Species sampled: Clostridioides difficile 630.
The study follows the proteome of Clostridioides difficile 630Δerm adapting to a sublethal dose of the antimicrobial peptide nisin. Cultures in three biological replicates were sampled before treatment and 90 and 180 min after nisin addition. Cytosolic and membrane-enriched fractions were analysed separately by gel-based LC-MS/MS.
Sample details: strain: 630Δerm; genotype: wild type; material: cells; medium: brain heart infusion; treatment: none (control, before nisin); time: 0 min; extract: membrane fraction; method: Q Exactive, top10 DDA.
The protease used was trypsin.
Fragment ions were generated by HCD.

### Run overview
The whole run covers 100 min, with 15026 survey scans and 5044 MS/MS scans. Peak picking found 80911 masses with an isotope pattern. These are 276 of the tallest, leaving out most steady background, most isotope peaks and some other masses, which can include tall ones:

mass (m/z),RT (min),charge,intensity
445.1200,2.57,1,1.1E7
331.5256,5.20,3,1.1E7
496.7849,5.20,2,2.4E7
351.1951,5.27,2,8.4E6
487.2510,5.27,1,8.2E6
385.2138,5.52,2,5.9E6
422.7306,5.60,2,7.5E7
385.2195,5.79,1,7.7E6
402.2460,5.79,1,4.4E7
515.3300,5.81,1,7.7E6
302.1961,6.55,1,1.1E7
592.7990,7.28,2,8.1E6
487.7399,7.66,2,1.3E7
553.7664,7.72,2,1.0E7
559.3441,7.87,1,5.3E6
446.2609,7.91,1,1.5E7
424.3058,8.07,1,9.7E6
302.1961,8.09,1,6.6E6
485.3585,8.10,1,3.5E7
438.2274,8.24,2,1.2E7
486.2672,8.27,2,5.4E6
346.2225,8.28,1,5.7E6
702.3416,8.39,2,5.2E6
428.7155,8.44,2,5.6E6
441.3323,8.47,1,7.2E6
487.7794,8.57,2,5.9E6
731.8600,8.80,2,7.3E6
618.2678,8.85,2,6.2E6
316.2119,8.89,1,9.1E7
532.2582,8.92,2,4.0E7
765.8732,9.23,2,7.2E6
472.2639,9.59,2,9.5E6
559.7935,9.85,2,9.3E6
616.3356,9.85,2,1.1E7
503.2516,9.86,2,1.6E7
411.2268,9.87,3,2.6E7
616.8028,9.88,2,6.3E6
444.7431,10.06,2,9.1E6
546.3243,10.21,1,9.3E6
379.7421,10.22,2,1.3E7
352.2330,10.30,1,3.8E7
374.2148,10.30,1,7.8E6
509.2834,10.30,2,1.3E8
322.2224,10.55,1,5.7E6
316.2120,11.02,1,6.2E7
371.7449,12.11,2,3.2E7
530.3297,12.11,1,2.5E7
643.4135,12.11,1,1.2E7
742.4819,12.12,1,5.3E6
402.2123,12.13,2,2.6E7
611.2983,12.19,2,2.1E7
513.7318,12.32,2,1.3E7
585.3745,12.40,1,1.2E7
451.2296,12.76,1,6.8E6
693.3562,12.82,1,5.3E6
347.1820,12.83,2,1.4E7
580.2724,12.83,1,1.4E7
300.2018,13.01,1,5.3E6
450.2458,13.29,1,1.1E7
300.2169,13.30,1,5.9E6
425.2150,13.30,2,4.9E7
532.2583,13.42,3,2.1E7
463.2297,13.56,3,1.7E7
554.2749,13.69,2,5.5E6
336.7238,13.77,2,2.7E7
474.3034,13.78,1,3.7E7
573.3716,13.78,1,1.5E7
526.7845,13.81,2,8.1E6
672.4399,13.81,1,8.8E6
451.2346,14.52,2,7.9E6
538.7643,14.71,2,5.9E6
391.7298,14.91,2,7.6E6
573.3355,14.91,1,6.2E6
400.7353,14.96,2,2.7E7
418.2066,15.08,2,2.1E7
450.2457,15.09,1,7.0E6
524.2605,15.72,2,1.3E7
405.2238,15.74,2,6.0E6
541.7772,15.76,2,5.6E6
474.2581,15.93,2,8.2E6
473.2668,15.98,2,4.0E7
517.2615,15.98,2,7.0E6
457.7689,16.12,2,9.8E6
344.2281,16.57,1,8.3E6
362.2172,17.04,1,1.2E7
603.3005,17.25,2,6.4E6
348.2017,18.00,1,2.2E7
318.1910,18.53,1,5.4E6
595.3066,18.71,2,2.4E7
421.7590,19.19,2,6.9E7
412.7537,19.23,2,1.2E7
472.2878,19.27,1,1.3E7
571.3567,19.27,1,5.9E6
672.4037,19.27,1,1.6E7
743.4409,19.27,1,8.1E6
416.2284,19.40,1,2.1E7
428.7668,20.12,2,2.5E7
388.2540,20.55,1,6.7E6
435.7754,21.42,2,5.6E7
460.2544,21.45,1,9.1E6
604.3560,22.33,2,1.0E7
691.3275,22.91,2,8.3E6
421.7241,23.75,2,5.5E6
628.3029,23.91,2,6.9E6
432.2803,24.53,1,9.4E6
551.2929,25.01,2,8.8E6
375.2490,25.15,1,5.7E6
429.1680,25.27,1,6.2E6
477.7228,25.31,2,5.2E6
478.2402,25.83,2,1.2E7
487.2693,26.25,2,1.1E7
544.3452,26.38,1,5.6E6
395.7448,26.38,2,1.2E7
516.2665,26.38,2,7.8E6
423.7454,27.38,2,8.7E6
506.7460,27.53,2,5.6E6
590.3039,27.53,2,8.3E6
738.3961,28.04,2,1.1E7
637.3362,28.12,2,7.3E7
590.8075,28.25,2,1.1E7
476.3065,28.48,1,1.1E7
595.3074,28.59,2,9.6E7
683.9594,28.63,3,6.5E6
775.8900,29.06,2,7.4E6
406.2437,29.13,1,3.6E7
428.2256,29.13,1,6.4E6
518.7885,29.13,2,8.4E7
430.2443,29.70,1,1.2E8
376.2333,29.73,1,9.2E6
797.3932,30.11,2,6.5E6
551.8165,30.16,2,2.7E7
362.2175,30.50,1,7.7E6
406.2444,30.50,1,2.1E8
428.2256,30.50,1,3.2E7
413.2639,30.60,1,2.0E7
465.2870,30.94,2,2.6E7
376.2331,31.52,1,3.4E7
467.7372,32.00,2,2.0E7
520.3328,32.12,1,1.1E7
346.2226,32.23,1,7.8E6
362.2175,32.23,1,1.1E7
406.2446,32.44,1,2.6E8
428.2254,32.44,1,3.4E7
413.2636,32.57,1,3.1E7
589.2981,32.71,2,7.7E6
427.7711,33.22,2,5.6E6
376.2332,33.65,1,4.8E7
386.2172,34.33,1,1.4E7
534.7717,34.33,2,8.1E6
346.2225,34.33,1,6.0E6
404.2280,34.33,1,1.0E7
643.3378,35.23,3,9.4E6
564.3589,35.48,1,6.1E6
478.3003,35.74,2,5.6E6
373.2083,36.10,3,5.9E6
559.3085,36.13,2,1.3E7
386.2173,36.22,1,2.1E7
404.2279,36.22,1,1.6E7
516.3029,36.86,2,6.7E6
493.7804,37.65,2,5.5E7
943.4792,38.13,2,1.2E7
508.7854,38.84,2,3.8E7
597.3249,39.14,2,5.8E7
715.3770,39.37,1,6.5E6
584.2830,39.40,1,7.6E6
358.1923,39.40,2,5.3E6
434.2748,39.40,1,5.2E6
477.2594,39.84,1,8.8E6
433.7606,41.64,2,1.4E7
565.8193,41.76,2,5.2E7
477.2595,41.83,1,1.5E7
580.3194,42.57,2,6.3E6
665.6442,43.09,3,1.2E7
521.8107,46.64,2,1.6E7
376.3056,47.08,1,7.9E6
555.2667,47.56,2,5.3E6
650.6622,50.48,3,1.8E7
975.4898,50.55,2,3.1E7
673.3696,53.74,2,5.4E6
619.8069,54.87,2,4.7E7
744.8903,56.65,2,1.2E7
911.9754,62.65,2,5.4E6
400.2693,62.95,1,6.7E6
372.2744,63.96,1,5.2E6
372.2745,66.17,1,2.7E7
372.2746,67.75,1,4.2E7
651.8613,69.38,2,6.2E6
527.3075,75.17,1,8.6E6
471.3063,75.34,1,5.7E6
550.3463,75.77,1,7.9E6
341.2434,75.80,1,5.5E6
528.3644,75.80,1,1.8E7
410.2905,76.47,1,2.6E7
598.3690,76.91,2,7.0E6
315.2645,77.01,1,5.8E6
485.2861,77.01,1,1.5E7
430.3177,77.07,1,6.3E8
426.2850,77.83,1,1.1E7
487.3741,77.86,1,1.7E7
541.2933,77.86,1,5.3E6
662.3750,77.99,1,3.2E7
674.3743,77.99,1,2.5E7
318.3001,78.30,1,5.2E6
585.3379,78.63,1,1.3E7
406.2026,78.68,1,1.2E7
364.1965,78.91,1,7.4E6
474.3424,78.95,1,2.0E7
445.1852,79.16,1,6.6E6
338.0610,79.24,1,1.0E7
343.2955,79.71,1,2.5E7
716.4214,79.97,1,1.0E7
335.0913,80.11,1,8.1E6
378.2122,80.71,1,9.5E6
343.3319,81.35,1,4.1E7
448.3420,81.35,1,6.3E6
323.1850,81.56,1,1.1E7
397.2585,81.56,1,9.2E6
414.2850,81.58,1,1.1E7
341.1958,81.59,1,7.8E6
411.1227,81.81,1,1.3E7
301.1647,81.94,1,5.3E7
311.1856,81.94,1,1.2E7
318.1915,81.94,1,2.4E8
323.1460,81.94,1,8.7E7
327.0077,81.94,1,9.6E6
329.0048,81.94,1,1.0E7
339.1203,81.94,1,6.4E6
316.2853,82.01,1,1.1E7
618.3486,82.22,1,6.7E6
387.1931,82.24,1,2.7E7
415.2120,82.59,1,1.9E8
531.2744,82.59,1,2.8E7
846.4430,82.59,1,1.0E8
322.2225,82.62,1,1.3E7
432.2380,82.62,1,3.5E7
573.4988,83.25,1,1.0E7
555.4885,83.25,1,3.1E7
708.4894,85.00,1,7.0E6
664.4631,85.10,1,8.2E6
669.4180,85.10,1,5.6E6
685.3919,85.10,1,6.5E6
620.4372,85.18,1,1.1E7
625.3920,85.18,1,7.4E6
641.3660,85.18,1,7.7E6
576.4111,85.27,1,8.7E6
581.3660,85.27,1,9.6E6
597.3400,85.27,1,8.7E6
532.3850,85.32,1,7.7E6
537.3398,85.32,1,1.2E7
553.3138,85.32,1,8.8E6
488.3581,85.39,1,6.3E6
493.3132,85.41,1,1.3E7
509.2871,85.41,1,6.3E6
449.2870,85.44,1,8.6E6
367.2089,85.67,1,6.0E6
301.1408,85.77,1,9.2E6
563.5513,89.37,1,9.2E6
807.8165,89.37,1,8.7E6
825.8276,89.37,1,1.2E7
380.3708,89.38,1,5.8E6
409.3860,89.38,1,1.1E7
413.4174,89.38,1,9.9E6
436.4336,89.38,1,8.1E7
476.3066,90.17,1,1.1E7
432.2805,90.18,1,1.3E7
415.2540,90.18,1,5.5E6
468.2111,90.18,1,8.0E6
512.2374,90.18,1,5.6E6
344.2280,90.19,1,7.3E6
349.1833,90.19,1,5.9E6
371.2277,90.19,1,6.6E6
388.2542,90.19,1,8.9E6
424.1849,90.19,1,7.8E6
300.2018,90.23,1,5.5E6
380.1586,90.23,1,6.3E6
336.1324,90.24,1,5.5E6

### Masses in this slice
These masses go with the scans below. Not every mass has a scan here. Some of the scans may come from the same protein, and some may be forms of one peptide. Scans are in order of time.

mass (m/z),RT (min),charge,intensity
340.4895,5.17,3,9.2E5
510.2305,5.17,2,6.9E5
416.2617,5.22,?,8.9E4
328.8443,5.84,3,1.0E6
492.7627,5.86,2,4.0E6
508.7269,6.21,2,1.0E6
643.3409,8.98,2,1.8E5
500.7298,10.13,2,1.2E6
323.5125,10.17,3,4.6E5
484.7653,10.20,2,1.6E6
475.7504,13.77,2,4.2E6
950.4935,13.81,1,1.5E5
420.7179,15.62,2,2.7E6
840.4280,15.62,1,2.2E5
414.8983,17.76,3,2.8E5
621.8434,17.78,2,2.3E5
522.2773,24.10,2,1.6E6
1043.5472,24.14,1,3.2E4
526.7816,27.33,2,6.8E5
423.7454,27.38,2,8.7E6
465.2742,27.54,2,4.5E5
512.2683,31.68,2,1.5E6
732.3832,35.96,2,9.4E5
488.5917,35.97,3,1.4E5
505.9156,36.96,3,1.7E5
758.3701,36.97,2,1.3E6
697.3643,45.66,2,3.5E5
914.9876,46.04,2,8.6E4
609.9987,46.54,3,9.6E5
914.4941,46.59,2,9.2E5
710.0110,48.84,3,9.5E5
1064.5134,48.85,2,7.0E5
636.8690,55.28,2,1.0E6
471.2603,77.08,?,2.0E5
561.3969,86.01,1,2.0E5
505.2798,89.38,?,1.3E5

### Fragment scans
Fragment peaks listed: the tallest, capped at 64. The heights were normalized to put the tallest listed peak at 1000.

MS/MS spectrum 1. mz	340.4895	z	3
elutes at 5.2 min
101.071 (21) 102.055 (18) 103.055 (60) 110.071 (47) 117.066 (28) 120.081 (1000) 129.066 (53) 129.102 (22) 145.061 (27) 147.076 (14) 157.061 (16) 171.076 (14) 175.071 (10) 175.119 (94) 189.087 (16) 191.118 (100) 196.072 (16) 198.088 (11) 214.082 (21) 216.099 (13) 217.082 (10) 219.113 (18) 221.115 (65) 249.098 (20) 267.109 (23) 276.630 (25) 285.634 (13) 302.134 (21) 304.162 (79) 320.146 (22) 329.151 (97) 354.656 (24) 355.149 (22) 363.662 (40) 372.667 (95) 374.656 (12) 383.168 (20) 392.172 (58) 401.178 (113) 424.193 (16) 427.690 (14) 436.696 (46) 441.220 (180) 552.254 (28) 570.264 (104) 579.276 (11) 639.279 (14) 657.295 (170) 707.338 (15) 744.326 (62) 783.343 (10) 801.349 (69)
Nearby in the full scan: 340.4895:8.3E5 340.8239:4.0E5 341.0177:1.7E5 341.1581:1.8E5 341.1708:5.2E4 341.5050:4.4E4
Annotation: 175.12 (y1); 304.16 (y2); 441.22 (y3); 221.12 (y3^2); 570.26 (y4); 285.63 (y4^2); 657.30 (y5); 329.15 (y5^2); 744.33 (y6); 372.67 (y6^2); 801.35 (y7); 401.18 (y7^2); 436.70 (y8^2); 219.11 (b2); 424.19 (y3-17); 552.25 (y4-18); 276.63 (y4-18^2); 639.28 (y5-18); 320.15 (y5-18^2); 363.66 (y6-18^2); 783.34 (y7-18); 392.17 (y7-18^2); 427.69 (y8-18^2); 191.12 (a2); 101.07 (AG-28 internal); 117.07 (GS-28 internal); 129.07 (AG internal); 145.06 (GS internal); 147.08 (SS-28 internal); 157.06 (SS-18 internal); 175.07 (SS internal); 189.09 (SE-28 internal); 198.09 (AGS-18 internal); 216.10 (AGS internal); 217.08 (SE internal); 249.10 (EH-18 internal); 267.11 (EH internal); 102.06 (Imm-E); 110.07 (Imm-H); 120.08 (Imm-F)
Proposed peptide: FAGSSEHER
Posterior probability: 0.99
Alternative assignments: none

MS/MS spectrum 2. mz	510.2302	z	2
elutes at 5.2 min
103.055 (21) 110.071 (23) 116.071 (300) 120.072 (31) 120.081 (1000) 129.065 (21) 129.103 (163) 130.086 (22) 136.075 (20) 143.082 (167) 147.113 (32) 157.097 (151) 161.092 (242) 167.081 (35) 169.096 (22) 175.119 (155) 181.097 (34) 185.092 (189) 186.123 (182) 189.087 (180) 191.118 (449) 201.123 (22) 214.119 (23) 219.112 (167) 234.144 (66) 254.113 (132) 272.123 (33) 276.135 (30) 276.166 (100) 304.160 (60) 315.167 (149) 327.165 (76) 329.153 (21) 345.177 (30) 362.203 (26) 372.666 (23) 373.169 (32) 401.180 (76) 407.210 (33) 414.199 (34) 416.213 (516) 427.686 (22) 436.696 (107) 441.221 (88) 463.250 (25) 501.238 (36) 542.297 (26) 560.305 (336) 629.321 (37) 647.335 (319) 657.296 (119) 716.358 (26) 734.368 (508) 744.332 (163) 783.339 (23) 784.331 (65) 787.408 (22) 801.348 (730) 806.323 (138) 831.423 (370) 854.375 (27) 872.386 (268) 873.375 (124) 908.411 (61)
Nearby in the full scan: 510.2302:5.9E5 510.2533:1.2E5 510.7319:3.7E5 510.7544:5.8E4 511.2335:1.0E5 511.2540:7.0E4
The same neutral mass as scan 1, in a different charge state and at about the same time. Shared peaks include scan 1's y3, y5, y5^2, y6, y6^2, y7, y7^2 and y8^2.
Annotation: 175.12 (y1); 304.16 (y2); 441.22 (y3); 657.30 (y5); 329.15 (y5^2); 744.33 (y6); 372.67 (y6^2); 801.35 (y7); 401.18 (y7^2); 872.39 (y8); 436.70 (y8^2); 219.11 (b2); 276.14 (b3); 783.34 (y7-18); 784.33 (y7-17); 854.38 (y8-18); 427.69 (y8-18^2); 191.12 (a2); 129.07 (AG internal); 110.07 (Imm-H); 120.08 (Imm-F)
Proposed peptide: FAGSSEHER
Posterior probability: 0.99
Alternative assignments: none
Probably mixed in: STPSSPTQSK, charge 2, m/z 510.25; its peaks: 147.11 (y1); 189.09 (b2); 234.14 (y2); 362.20 (y3); 373.17 (b4); 463.25 (y4); 560.31 (y5); 647.34 (y6); 734.37 (y7); 831.42 (y8)

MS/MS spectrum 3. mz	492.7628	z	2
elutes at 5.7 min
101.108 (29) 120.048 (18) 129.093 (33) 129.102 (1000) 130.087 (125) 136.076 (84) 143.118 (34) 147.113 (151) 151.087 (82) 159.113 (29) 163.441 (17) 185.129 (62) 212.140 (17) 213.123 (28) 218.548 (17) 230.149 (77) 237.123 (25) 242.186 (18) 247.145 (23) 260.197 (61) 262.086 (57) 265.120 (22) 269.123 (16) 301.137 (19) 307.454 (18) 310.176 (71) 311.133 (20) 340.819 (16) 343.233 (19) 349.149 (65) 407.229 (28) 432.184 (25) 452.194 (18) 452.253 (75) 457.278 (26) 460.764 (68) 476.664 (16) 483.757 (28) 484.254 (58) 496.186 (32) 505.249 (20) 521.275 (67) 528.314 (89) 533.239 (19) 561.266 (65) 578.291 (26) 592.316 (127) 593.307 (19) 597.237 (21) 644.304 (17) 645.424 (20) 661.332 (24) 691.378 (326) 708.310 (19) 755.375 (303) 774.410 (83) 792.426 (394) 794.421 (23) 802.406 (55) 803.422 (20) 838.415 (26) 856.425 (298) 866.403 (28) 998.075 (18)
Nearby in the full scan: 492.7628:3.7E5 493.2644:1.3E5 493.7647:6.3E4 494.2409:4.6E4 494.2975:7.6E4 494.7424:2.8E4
Annotation: 147.11 (y1); 260.20 (y2); 407.23 (y3); 521.28 (y4); 592.32 (y5); 755.38 (y6); 856.43 (y7); 230.15 (b2); 578.29 (b5); 838.42 (b7); 129.10 (y1-18); 130.09 (y1-17); 242.19 (y2-18); 343.23 (y3-64); 457.28 (y4-64); 528.31 (y5-64); 691.38 (y6-64); 792.43 (y7-64); 212.14 (b2-18); 213.12 (b2-17); 561.27 (b5-17); 661.33 (b6-64); 708.31 (b6-17); 774.41 (b7-64); 101.11 (a1); 460.76 (precursor-64^2); 483.76 (precursor-18^2); 484.25 (precursor-17^2); 349.15 (YAN internal); 496.19 (YANM[Oxidation] internal); 136.08 (Imm-Y)
Proposed peptide: KTYANM[Oxidation]IK
Posterior probability: 0.99
Alternative assignments: none

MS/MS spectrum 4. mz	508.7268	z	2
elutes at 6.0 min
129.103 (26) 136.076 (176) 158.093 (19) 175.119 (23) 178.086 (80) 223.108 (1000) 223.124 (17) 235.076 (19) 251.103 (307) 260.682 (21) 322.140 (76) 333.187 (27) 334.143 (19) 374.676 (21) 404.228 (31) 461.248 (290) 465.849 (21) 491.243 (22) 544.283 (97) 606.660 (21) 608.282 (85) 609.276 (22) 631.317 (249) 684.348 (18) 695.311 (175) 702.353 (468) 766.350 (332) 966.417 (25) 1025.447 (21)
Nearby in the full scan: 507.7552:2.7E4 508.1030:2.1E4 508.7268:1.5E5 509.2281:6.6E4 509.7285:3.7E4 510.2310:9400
Annotation: 175.12 (y1); 333.19 (y3); 404.23 (y4); 461.25 (y5); 608.28 (y6); 695.31 (y7); 766.35 (y8); 251.10 (b2); 322.14 (b3); 158.09 (y1-17); 544.28 (y6-64); 631.32 (y7-64); 702.35 (y8-64); 374.68 (y8-18^2); 223.11 (a2); 235.08 (SM[Oxidation] internal); 136.08 (Imm-Y)
Proposed peptide: SYASM[Oxidation]GAGTR
Posterior probability: 0.99
Alternative assignments: none

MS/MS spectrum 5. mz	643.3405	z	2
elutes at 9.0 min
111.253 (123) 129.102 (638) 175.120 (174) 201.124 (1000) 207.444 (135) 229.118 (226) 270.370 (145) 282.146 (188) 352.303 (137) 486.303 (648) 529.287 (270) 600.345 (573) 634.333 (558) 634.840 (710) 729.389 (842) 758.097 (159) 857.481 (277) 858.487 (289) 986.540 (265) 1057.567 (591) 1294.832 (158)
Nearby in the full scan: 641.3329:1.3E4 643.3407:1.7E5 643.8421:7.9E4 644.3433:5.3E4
Annotation: 175.12 (y1); 486.30 (y4); 600.35 (y5); 729.39 (y6); 857.48 (y7); 986.54 (y8); 1057.57 (y9); 529.29 (y9^2); 229.12 (b2); 282.15 (b3-18); 201.12 (a2); 634.33 (precursor-18^2); 634.84 (precursor-18^2 iso1); 858.49 (y7 iso1)
Proposed peptide: EVAEKENPTLR
Posterior probability: 0.99
Alternative assignments: none

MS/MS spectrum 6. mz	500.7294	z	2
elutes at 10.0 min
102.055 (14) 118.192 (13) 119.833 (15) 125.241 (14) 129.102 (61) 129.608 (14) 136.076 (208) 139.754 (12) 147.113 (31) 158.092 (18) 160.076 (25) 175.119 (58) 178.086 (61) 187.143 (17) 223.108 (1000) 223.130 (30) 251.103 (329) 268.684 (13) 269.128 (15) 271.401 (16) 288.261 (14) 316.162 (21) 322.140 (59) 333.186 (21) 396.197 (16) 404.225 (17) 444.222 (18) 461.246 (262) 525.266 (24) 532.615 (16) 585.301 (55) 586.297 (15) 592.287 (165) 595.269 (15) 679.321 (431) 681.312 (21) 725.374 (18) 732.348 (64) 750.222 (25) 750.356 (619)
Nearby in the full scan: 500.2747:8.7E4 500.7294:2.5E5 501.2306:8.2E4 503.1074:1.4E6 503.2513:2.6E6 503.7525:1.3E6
Relative to scan 4, the neutral mass is about 15.99 Da lighter. The peaks in common include that scan's b2, b3, y1, y3, y4 and y5. Shifted by that mass: scan 4's y6 to 592.29, y7 to 679.32, y8 to 750.36.
Annotation: 175.12 (y1); 333.19 (y3); 404.23 (y4); 461.25 (y5); 592.29 (y6); 679.32 (y7); 750.36 (y8); 251.10 (b2); 322.14 (b3); 158.09 (y1-17); 316.16 (y3-17); 444.22 (y5-17); 732.35 (y8-18); 223.11 (a2); 136.08 (Imm-Y)
Proposed peptide: SYASMGAGTR
Posterior probability: 0.99
Alternative assignments: none

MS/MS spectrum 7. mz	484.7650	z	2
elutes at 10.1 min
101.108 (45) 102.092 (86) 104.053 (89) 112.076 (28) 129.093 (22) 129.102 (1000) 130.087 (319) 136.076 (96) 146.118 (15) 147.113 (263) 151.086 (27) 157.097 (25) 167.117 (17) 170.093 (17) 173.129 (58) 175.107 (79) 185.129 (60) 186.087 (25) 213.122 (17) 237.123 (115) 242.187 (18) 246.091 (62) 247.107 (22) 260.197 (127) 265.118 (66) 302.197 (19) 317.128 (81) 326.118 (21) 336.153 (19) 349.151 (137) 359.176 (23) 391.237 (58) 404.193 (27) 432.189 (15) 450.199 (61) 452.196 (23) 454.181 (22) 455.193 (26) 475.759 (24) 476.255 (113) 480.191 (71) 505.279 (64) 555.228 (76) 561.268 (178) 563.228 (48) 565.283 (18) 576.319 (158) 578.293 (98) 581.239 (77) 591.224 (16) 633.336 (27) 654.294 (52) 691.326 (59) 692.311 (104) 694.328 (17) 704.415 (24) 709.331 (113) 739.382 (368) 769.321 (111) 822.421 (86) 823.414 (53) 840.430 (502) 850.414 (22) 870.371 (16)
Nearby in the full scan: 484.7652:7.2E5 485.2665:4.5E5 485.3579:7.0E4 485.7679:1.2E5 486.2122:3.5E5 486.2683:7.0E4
Relative to scan 3, this peptide measures about 16.00 Da lighter. Recurring here: scan 3's b5, y1 and y2. Shifted by that mass: that scan's b7 to 822.42, y3 to 391.24, y4 to 505.28, y5 to 576.32, y6 to 739.38.
Annotation: 147.11 (y1); 260.20 (y2); 391.24 (y3); 505.28 (y4); 576.32 (y5); 739.38 (y6); 840.43 (y7); 578.29 (b5); 709.33 (b6); 822.42 (b7); 129.10 (y1-18); 130.09 (y1-17); 242.19 (y2-18); 213.12 (b2-17); 561.27 (b5-17); 691.33 (b6-18); 692.31 (b6-17); 101.11 (a1); 475.76 (precursor-18^2); 476.26 (precursor-17^2); 186.09 (AN internal); 237.12 (TY-28 internal); 246.09 (NM internal); 247.11 (TY-18 internal); 265.12 (TY internal); 317.13 (ANM internal); 336.15 (TYA internal); 349.15 (YAN internal); 359.18 (NMI internal); 450.20 (TYAN internal); 480.19 (YANM internal); 104.05 (Imm-M); 136.08 (Imm-Y)
Proposed peptide: KTYANMIK
Posterior probability: 0.99
Alternative assignments: none

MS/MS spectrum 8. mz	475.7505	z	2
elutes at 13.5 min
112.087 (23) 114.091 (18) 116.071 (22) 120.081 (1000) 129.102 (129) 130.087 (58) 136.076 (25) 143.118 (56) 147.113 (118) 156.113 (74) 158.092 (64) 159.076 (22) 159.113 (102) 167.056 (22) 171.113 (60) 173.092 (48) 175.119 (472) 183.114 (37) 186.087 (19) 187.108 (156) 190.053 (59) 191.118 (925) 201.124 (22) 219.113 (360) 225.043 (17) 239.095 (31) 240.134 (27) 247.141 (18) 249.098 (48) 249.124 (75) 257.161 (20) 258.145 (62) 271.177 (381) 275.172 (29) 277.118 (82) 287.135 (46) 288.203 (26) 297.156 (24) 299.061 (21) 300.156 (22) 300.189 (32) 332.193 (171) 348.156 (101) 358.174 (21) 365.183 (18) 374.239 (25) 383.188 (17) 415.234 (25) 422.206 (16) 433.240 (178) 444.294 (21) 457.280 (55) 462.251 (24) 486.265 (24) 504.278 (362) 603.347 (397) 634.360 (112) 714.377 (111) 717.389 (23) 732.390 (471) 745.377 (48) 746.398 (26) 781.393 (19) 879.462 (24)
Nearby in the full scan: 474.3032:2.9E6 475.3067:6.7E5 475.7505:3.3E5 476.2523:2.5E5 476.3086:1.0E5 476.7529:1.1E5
Annotation: 147.11 (y1); 275.17 (y2); 332.19 (y3); 433.24 (y4); 504.28 (y5); 603.35 (y6); 732.39 (y7); 879.46 (y8); 219.11 (b2); 348.16 (b3); 129.10 (y1-18); 130.09 (y1-17); 257.16 (y2-18); 258.15 (y2-17); 415.23 (y4-18); 486.27 (y5-18); 714.38 (y7-18); 191.12 (a2); 143.12 (VA-28 internal); 158.09 (GQ-28 internal); 159.08 (TG internal); 171.11 (VA internal); 173.09 (AT internal); 186.09 (GQ internal); 249.12 (FE-28 internal); 277.12 (FE internal); 287.14 (TGQ internal); 300.16 (EVA internal); 358.17 (ATGQ internal); 120.08 (Imm-F)
Proposed peptide: AFEVATGQK
Posterior probability: 0.99
Alternative assignments: none

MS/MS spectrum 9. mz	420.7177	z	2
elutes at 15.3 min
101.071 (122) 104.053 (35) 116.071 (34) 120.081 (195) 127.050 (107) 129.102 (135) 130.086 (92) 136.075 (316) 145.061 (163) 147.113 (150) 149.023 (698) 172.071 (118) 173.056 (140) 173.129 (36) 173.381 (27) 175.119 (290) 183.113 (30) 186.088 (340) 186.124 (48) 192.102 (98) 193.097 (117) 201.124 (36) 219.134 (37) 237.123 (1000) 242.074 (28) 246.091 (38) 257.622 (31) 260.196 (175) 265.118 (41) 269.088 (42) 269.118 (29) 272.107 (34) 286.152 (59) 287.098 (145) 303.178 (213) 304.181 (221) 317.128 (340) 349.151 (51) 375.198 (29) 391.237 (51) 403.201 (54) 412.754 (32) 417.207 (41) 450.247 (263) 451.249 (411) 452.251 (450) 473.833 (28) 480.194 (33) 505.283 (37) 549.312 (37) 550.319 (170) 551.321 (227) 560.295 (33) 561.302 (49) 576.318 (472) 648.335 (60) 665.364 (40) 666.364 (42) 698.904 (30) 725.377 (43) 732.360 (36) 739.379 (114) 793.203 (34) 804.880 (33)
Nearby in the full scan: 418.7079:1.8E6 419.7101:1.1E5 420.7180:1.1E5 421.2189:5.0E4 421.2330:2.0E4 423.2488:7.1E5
Against scan 7, the neutral mass is about 128.09 Da lighter. Recurring here: that scan's y1, y2, y3, y4, y5 and y6.
Annotation: 147.11 (y1); 260.20 (y2); 391.24 (y3); 505.28 (y4); 576.32 (y5); 739.38 (y6); 265.12 (b2); 129.10 (y1-18); 130.09 (y1-17); 237.12 (a2); 317.13 (ANM internal); 349.15 (YAN internal); 480.19 (YANM internal); 104.05 (Imm-M); 136.08 (Imm-Y)
Proposed peptide: TYANMIK
Posterior probability: 0.99
Alternative assignments: none

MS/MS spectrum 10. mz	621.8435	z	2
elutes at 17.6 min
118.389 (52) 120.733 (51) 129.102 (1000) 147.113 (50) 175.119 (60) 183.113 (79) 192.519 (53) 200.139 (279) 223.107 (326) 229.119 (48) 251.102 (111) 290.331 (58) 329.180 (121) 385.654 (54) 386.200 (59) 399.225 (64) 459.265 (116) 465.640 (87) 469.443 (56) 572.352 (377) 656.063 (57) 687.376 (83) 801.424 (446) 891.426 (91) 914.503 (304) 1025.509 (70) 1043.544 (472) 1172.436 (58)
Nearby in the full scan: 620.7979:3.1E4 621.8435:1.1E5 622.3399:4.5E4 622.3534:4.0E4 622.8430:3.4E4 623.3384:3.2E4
Annotation: 175.12 (y1); 459.27 (y4); 572.35 (y5); 687.38 (y6); 801.42 (y7); 914.50 (y8); 1043.54 (y9); 200.14 (b2); 329.18 (b3); 183.11 (b2-17); 229.12 (DL internal); 399.23 (DLGI internal)
Proposed peptide: AKEINDLGINR
Posterior probability: 0.99
Alternative assignments: none

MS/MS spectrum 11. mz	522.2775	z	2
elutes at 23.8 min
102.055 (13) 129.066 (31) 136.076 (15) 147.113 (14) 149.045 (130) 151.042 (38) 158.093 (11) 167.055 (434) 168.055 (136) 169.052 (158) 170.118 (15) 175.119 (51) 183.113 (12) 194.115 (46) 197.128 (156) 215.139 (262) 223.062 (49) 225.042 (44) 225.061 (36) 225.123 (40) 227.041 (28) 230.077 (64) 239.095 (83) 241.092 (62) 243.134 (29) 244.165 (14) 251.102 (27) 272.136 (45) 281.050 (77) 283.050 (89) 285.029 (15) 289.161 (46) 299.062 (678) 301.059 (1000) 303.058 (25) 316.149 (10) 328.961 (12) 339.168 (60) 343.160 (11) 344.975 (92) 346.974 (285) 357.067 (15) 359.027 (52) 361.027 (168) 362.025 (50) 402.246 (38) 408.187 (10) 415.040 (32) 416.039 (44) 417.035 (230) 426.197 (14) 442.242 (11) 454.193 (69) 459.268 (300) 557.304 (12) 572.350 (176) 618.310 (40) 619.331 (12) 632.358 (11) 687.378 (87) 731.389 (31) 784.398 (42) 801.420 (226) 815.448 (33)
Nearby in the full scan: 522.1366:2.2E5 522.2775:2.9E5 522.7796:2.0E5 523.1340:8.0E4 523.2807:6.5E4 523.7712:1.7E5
Relative to scan 10, this peptide measures about 199.13 Da lighter. The peaks in common include scan 10's y1, y4, y5, y6 and y7.
Annotation: 175.12 (y1); 289.16 (y2); 402.25 (y3); 459.27 (y4); 572.35 (y5); 687.38 (y6); 801.42 (y7); 243.13 (b2); 158.09 (y1-17); 272.14 (y2-17); 442.24 (y4-17); 784.40 (y7-17); 225.12 (b2-18); 339.17 (b3-18); 454.19 (b4-18); 102.06 (a1); 215.14 (a2); 343.16 (IND internal)
Proposed peptide: EINDLGINR
Posterior probability: 0.99
Alternative assignments: none

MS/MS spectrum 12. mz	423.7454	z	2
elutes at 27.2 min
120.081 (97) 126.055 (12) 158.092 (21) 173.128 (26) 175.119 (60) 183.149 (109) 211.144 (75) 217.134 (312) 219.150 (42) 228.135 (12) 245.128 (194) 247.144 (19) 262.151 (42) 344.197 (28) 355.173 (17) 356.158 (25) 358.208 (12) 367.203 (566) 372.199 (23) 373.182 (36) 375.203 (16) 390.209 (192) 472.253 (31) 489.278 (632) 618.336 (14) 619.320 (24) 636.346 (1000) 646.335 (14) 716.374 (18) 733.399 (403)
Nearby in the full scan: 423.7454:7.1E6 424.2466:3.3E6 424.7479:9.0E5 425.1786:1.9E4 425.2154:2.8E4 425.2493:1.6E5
Annotation: 175.12 (y1); 262.15 (y2); 390.21 (y3); 489.28 (y4); 636.35 (y5); 733.40 (y6); 367.20 (y6^2); 211.14 (b2); 358.21 (b3); 158.09 (y1-17); 372.20 (y3-18); 373.18 (y3-17); 472.25 (y4-17); 618.34 (y5-18); 619.32 (y5-17); 716.37 (y6-17); 183.15 (a2); 217.13 (PF-28 internal); 219.15 (FV-28 internal); 228.14 (VQ internal); 245.13 (PF internal); 247.14 (FV internal); 344.20 (PFV internal); 375.20 (FVQ internal); 120.08 (Imm-F)
Proposed peptide: LPFVQSR
Posterior probability: 0.99
Alternative assignments: none

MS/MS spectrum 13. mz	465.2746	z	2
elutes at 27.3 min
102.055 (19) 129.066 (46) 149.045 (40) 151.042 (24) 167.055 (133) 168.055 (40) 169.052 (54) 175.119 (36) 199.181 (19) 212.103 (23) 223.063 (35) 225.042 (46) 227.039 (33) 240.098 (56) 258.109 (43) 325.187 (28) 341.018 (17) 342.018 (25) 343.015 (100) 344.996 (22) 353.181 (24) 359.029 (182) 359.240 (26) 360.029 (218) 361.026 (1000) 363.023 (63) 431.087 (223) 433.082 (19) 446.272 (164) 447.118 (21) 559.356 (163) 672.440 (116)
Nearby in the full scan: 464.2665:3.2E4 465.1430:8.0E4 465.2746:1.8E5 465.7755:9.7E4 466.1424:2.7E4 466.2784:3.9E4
Annotation: 175.12 (y1); 359.24 (y3); 446.27 (y4); 559.36 (y5); 672.44 (y6); 258.11 (b2); 240.10 (b2-18); 353.18 (b3-18); 102.06 (a1)
Proposed peptide: EQIISALR
Posterior probability: 0.99
Alternative assignments: none

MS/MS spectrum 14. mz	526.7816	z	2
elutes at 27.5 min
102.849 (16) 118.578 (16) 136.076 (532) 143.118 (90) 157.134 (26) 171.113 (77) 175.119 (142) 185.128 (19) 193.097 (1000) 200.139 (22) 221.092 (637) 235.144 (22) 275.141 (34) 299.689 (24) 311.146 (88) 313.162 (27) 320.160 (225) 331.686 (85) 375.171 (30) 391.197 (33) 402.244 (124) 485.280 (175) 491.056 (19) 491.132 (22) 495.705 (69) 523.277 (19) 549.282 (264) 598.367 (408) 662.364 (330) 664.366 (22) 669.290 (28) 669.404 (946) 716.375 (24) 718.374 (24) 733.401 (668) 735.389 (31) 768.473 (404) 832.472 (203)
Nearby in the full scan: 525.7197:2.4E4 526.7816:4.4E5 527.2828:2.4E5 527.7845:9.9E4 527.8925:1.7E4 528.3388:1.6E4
Annotation: 175.12 (y1); 402.24 (y3); 549.28 (y4); 275.14 (y4^2); 662.36 (y5); 331.69 (y5^2); 733.40 (y6); 832.47 (y7); 221.09 (b2); 320.16 (b3); 391.20 (b4); 485.28 (y4-64); 598.37 (y5-64); 299.69 (y5-64^2); 669.40 (y6-64); 716.38 (y6-17); 768.47 (y7-64); 193.10 (a2); 143.12 (VA-28 internal); 157.13 (AL-28 internal); 171.11 (VA internal); 185.13 (AL internal); 375.17 (LM[Oxidation]N internal); 136.08 (Imm-Y)
Proposed peptide: GYVALM[Oxidation]NIR
Posterior probability: 0.99
Alternative assignments: none

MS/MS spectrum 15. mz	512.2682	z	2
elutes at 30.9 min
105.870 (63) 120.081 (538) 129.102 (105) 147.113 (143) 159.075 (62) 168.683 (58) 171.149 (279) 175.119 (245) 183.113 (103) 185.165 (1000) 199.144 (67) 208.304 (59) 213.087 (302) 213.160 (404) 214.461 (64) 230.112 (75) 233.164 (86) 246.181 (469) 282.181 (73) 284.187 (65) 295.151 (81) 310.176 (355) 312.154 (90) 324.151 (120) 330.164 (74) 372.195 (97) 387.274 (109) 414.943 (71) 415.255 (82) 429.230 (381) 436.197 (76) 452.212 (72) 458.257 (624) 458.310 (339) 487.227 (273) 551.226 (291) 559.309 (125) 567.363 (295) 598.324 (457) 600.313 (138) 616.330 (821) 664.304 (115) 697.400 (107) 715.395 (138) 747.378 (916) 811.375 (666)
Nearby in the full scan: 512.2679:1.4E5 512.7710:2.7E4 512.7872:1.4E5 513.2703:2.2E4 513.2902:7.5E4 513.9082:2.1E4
Annotation: 175.12 (y1); 436.20 (y3); 551.23 (y4); 664.30 (y5); 811.38 (y6); 213.16 (b2); 487.23 (y4-64); 600.31 (y5-64); 747.38 (y6-64); 185.17 (a2); 120.08 (Imm-F)
Proposed peptide: VIFIDM[Oxidation]NR
Posterior probability: 0.99
Alternative assignments: none

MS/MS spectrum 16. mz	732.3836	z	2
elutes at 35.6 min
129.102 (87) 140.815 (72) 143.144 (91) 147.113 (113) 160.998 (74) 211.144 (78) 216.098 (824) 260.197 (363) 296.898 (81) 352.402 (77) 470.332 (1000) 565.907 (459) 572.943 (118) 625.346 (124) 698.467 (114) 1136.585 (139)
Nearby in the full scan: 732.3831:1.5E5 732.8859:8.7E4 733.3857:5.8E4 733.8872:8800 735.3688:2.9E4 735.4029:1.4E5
Annotation: 147.11 (y1); 260.20 (y2); 470.33 (y4); 216.10 (b2); 129.10 (y1-18); 211.14 (IP internal)
Proposed peptide: TNLGSM[Oxidation]M[Oxidation]NIPILK
Posterior probability: 0.90
Alternative assignments: none

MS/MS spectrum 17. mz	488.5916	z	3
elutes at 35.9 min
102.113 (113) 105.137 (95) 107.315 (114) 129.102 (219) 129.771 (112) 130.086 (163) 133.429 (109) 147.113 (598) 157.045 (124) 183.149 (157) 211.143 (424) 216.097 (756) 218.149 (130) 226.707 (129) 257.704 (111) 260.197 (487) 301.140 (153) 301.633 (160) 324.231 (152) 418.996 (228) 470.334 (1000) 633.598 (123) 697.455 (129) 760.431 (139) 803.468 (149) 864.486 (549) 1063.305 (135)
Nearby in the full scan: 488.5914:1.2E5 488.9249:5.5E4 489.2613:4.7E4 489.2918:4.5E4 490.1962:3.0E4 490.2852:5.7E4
The same neutral mass as scan 16, in a different charge state and at about the same time. The peaks in common include scan 16's b2, y1, y2 and y4.
Annotation: 147.11 (y1); 260.20 (y2); 470.33 (y4); 697.46 (y6); 216.10 (b2); 129.10 (y1-18); 130.09 (y1-17); 183.15 (IP-28 internal); 211.14 (IP internal)
Proposed peptide: TNLGSM[Oxidation]M[Oxidation]NIPILK
Posterior probability: 0.90
Alternative assignments: none

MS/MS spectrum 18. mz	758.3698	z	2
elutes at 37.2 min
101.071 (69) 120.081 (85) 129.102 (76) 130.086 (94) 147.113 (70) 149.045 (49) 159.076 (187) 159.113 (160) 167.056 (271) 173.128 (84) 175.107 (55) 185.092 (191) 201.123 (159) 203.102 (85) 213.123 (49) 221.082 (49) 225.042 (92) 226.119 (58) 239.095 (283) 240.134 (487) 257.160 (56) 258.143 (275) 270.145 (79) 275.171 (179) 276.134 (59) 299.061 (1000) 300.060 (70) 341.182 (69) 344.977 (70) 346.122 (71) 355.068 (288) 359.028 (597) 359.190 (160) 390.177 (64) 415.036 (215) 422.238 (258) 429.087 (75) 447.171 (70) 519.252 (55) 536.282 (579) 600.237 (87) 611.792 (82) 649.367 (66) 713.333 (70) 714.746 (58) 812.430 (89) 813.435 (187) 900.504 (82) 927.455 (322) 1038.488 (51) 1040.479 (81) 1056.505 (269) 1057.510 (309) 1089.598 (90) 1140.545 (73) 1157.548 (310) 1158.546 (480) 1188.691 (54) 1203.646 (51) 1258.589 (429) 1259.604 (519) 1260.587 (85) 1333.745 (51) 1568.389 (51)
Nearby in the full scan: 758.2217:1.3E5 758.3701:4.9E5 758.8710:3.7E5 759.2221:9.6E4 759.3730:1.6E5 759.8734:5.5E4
Annotation: 147.11 (y1); 275.17 (y2); 422.24 (y3); 536.28 (y4); 649.37 (y5); 812.43 (y6); 927.46 (y7); 1056.51 (y8); 1157.55 (y9); 1258.59 (y10); 159.08 (b2); 258.14 (b3); 359.19 (b4); 129.10 (y1-18); 130.09 (y1-17); 257.16 (y2-18); 519.25 (y4-17); 1038.49 (y8-18); 240.13 (b3-18); 341.18 (b4-18); 346.12 (TED internal); 390.18 (NFQ internal); 447.17 (TTED internal); 101.07 (Imm-Q); 120.08 (Imm-F); 1057.51 (y8 iso1)
Proposed peptide: ASVTTEDYINFQK
Posterior probability: 0.99
Alternative assignments: none

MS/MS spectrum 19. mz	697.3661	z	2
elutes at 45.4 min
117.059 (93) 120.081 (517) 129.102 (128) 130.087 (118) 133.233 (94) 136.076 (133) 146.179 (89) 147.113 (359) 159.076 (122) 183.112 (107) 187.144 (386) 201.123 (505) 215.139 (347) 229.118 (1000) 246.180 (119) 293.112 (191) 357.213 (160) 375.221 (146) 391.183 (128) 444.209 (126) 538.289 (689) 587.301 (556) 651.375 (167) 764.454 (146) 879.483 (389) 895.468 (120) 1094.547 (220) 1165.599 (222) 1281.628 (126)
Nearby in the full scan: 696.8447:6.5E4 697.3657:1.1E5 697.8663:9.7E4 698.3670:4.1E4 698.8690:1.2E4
Annotation: 147.11 (y1); 246.18 (y2); 375.22 (y3); 538.29 (y4); 651.38 (y5); 764.45 (y6); 879.48 (y7); 1165.60 (y10); 229.12 (b2); 129.10 (y1-18); 130.09 (y1-17); 357.21 (y3-18); 201.12 (a2); 159.08 (AS internal); 293.11 (YE internal); 444.21 (SQDL internal); 136.08 (Imm-Y)
Proposed peptide: LDASQDLLYEVK
Posterior probability: 0.99
Alternative assignments: none

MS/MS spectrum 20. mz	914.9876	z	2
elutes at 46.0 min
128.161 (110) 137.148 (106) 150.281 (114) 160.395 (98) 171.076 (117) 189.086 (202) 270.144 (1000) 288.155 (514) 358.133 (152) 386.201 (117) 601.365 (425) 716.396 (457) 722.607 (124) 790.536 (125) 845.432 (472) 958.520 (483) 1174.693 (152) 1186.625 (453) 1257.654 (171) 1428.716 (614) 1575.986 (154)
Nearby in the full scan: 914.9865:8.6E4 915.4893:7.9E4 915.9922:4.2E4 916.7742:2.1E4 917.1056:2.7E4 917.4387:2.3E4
Annotation: 601.37 (y5); 716.40 (y6); 845.43 (y7); 958.52 (y8); 1186.63 (y10); 1257.65 (y11); 1428.72 (y13); 189.09 (b2); 288.16 (b3); 171.08 (b2-18); 270.14 (b3-18); 358.13 (N[Deamidated]NQ internal)
Proposed peptide: TSVIGNADIIEN[Deamidated]NQLVK
Posterior probability: 0.90
Alternative assignments: TSVIGNADIIENN[Deamidated]QLVK (0.05)

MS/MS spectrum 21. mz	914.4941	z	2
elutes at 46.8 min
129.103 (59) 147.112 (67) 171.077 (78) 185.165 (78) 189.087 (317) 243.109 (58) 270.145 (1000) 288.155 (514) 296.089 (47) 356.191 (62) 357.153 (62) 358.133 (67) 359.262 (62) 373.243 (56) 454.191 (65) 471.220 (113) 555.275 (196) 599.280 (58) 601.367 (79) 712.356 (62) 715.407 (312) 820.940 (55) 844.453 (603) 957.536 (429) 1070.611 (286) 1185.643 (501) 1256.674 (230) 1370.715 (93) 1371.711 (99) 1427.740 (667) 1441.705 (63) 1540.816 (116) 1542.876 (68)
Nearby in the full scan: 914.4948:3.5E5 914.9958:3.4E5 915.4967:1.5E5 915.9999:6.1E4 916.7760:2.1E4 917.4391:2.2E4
Relative to scan 20, this peptide measures about 0.99 Da lighter. Shared peaks include that scan's b2, b3 and y5. Shifted by that mass: scan 20's y6 to 715.41, y7 to 844.45, y8 to 957.54, y10 to 1185.64, y11 to 1256.67.
Annotation: 147.11 (y1); 359.26 (y3); 601.37 (y5); 715.41 (y6); 844.45 (y7); 957.54 (y8); 1070.61 (y9); 1185.64 (y10); 1256.67 (y11); 1370.72 (y12); 1427.74 (y13); 1540.82 (y14); 189.09 (b2); 288.16 (b3); 129.10 (y1-18); 171.08 (b2-18); 270.15 (b3-18); 555.28 (b6-17); 243.11 (NQ internal); 356.19 (NQL internal); 357.15 (NNQ internal); 358.13 (ENN internal); 471.22 (IENN internal); 1371.71 (y12 iso1)
Proposed peptide: TSVIGNADIIENNQLVK
Posterior probability: 0.99
Alternative assignments: none

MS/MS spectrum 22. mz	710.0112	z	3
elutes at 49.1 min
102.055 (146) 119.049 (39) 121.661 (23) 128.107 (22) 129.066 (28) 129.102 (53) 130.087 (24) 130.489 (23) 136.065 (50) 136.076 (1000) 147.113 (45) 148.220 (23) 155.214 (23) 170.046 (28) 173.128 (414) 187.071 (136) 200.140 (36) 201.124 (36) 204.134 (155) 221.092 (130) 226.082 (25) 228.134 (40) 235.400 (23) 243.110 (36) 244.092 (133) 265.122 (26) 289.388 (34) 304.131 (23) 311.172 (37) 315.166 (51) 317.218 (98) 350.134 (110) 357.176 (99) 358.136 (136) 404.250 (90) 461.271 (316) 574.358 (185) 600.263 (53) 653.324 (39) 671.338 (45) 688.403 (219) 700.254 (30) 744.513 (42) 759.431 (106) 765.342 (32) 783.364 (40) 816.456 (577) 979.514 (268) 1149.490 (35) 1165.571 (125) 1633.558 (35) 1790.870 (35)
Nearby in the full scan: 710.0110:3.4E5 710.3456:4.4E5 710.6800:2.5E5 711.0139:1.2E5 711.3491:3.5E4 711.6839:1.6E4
Annotation: 147.11 (y1); 204.13 (y2); 317.22 (y3); 404.25 (y4); 461.27 (y5); 574.36 (y6); 688.40 (y7); 759.43 (y8); 816.46 (y9); 979.51 (y10); 1165.57 (y12); 201.12 (b2); 315.17 (b3); 671.34 (b6); 1149.49 (b10); 129.10 (y1-18); 130.09 (y1-17); 653.32 (b6-18); 173.13 (a2); 129.07 (GA internal); 187.07 (GE internal); 200.14 (IN-28 internal); 221.09 (YG internal); 226.08 (NE-18 internal); 228.13 (IN internal); 243.11 (GAN internal); 244.09 (NE internal); 350.13 (EYG internal); 357.18 (INE internal); 358.14 (NEN internal); 102.06 (Imm-E); 136.08 (Imm-Y)
Proposed peptide: SINENLEYGEYGANLGSLGK
Posterior probability: 0.99
Alternative assignments: none

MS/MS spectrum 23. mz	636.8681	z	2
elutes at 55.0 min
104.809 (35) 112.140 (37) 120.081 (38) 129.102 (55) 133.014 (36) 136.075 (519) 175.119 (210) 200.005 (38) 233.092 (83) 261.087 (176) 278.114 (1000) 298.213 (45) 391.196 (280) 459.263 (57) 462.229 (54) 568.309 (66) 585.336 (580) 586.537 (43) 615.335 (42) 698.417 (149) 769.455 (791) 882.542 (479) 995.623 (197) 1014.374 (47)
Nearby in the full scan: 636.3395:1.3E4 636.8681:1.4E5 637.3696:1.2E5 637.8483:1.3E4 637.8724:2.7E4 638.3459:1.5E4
Annotation: 175.12 (y1); 585.34 (y5); 698.42 (y6); 769.46 (y7); 882.54 (y8); 995.62 (y9); 278.11 (b2); 391.20 (b3); 568.31 (y5-17); 261.09 (b2-17); 298.21 (LIA internal); 136.08 (Imm-Y)
Proposed peptide: YNLIAIPVVDR
Posterior probability: 0.99
Alternative assignments: none

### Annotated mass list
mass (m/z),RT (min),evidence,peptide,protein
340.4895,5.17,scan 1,FAGSSEHER,Magnesium transporter MgtE (Q182C2)
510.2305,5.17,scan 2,FAGSSEHER,Magnesium transporter MgtE (Q182C2)
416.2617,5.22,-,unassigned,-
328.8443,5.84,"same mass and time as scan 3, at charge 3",KTYANM[Oxidation]IK,mgtA
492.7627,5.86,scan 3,KTYANM[Oxidation]IK,mgtA
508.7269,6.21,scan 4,SYASM[Oxidation]GAGTR,Membrane protein (Q18BE5)
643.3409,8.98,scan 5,EVAEKENPTLR,Magnesium transporter MgtE (Q182C2)
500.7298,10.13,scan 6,SYASMGAGTR,Membrane protein (Q18BE5)
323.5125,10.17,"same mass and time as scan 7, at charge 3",KTYANMIK,mgtA
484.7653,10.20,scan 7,KTYANMIK,mgtA
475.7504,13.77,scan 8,AFEVATGQK,Membrane protein (Q18BE5)
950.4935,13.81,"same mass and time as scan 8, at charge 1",AFEVATGQK,Membrane protein (Q18BE5)
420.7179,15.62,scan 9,TYANMIK,mgtA
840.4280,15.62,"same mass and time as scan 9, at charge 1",TYANMIK,mgtA
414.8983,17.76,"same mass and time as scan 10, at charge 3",AKEINDLGINR,Membrane protein (Q18BE5)
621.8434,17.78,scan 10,AKEINDLGINR,Membrane protein (Q18BE5)
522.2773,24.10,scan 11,EINDLGINR,Membrane protein (Q18BE5)
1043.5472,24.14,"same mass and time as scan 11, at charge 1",EINDLGINR,Membrane protein (Q18BE5)
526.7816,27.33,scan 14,GYVALM[Oxidation]NIR,Membrane protein (Q18BE5)
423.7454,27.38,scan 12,LPFVQSR,mgtA
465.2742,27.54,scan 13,EQIISALR,Magnesium transporter MgtE (Q182C2)
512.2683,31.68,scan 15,VIFIDM[Oxidation]NR,Membrane protein (Q18BE5)
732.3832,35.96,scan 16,TNLGSM[Oxidation]M[Oxidation]NIPILK,Membrane protein (Q18BE5)
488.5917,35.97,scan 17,TNLGSM[Oxidation]M[Oxidation]NIPILK,Membrane protein (Q18BE5)
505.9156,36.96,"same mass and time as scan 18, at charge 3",ASVTTEDYINFQK,Membrane protein (Q18BE5)
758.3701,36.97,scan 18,ASVTTEDYINFQK,Membrane protein (Q18BE5)
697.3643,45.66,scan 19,LDASQDLLYEVK,Magnesium transporter MgtE (Q182C2)
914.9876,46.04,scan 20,TSVIGNADIIEN[Deamidated]NQLVK (site uncertain),Membrane protein (Q18BE5)
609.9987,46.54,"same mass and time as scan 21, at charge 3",TSVIGNADIIENNQLVK,Membrane protein (Q18BE5)
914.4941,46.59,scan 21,TSVIGNADIIENNQLVK,Membrane protein (Q18BE5)
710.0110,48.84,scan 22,SINENLEYGEYGANLGSLGK,Membrane protein (Q18BE5)
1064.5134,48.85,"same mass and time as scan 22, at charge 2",SINENLEYGEYGANLGSLGK,Membrane protein (Q18BE5)
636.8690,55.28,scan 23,YNLIAIPVVDR,Magnesium transporter MgtE (Q182C2)
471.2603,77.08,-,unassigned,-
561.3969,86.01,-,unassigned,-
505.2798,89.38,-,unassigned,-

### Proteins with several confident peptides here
- Scans 1, 2, 5, 13, 19 and 23: 5 peptides of Magnesium transporter MgtE (CD630_24360, Q182C2). These scans cover residues 8-19, 231-241 and 269-296 of its 462 residues.
- Scans 3, 7, 9 and 12: 3 peptides of Magnesium-transporting ATPase, P-type 1 (mgtA, Q180M0). These scans cover residues 689-696 and 848-854 of its 921 residues.
- Scans 4, 6, 8, 10, 11, 14, 15, 16, 17, 18, 20, 21 and 22: 10 peptides of Membrane protein (CD630_12840, Q18BE5). These scans cover residues 31-51, 58-66, 76-98, 106-145 and 154-170 of its 723 residues.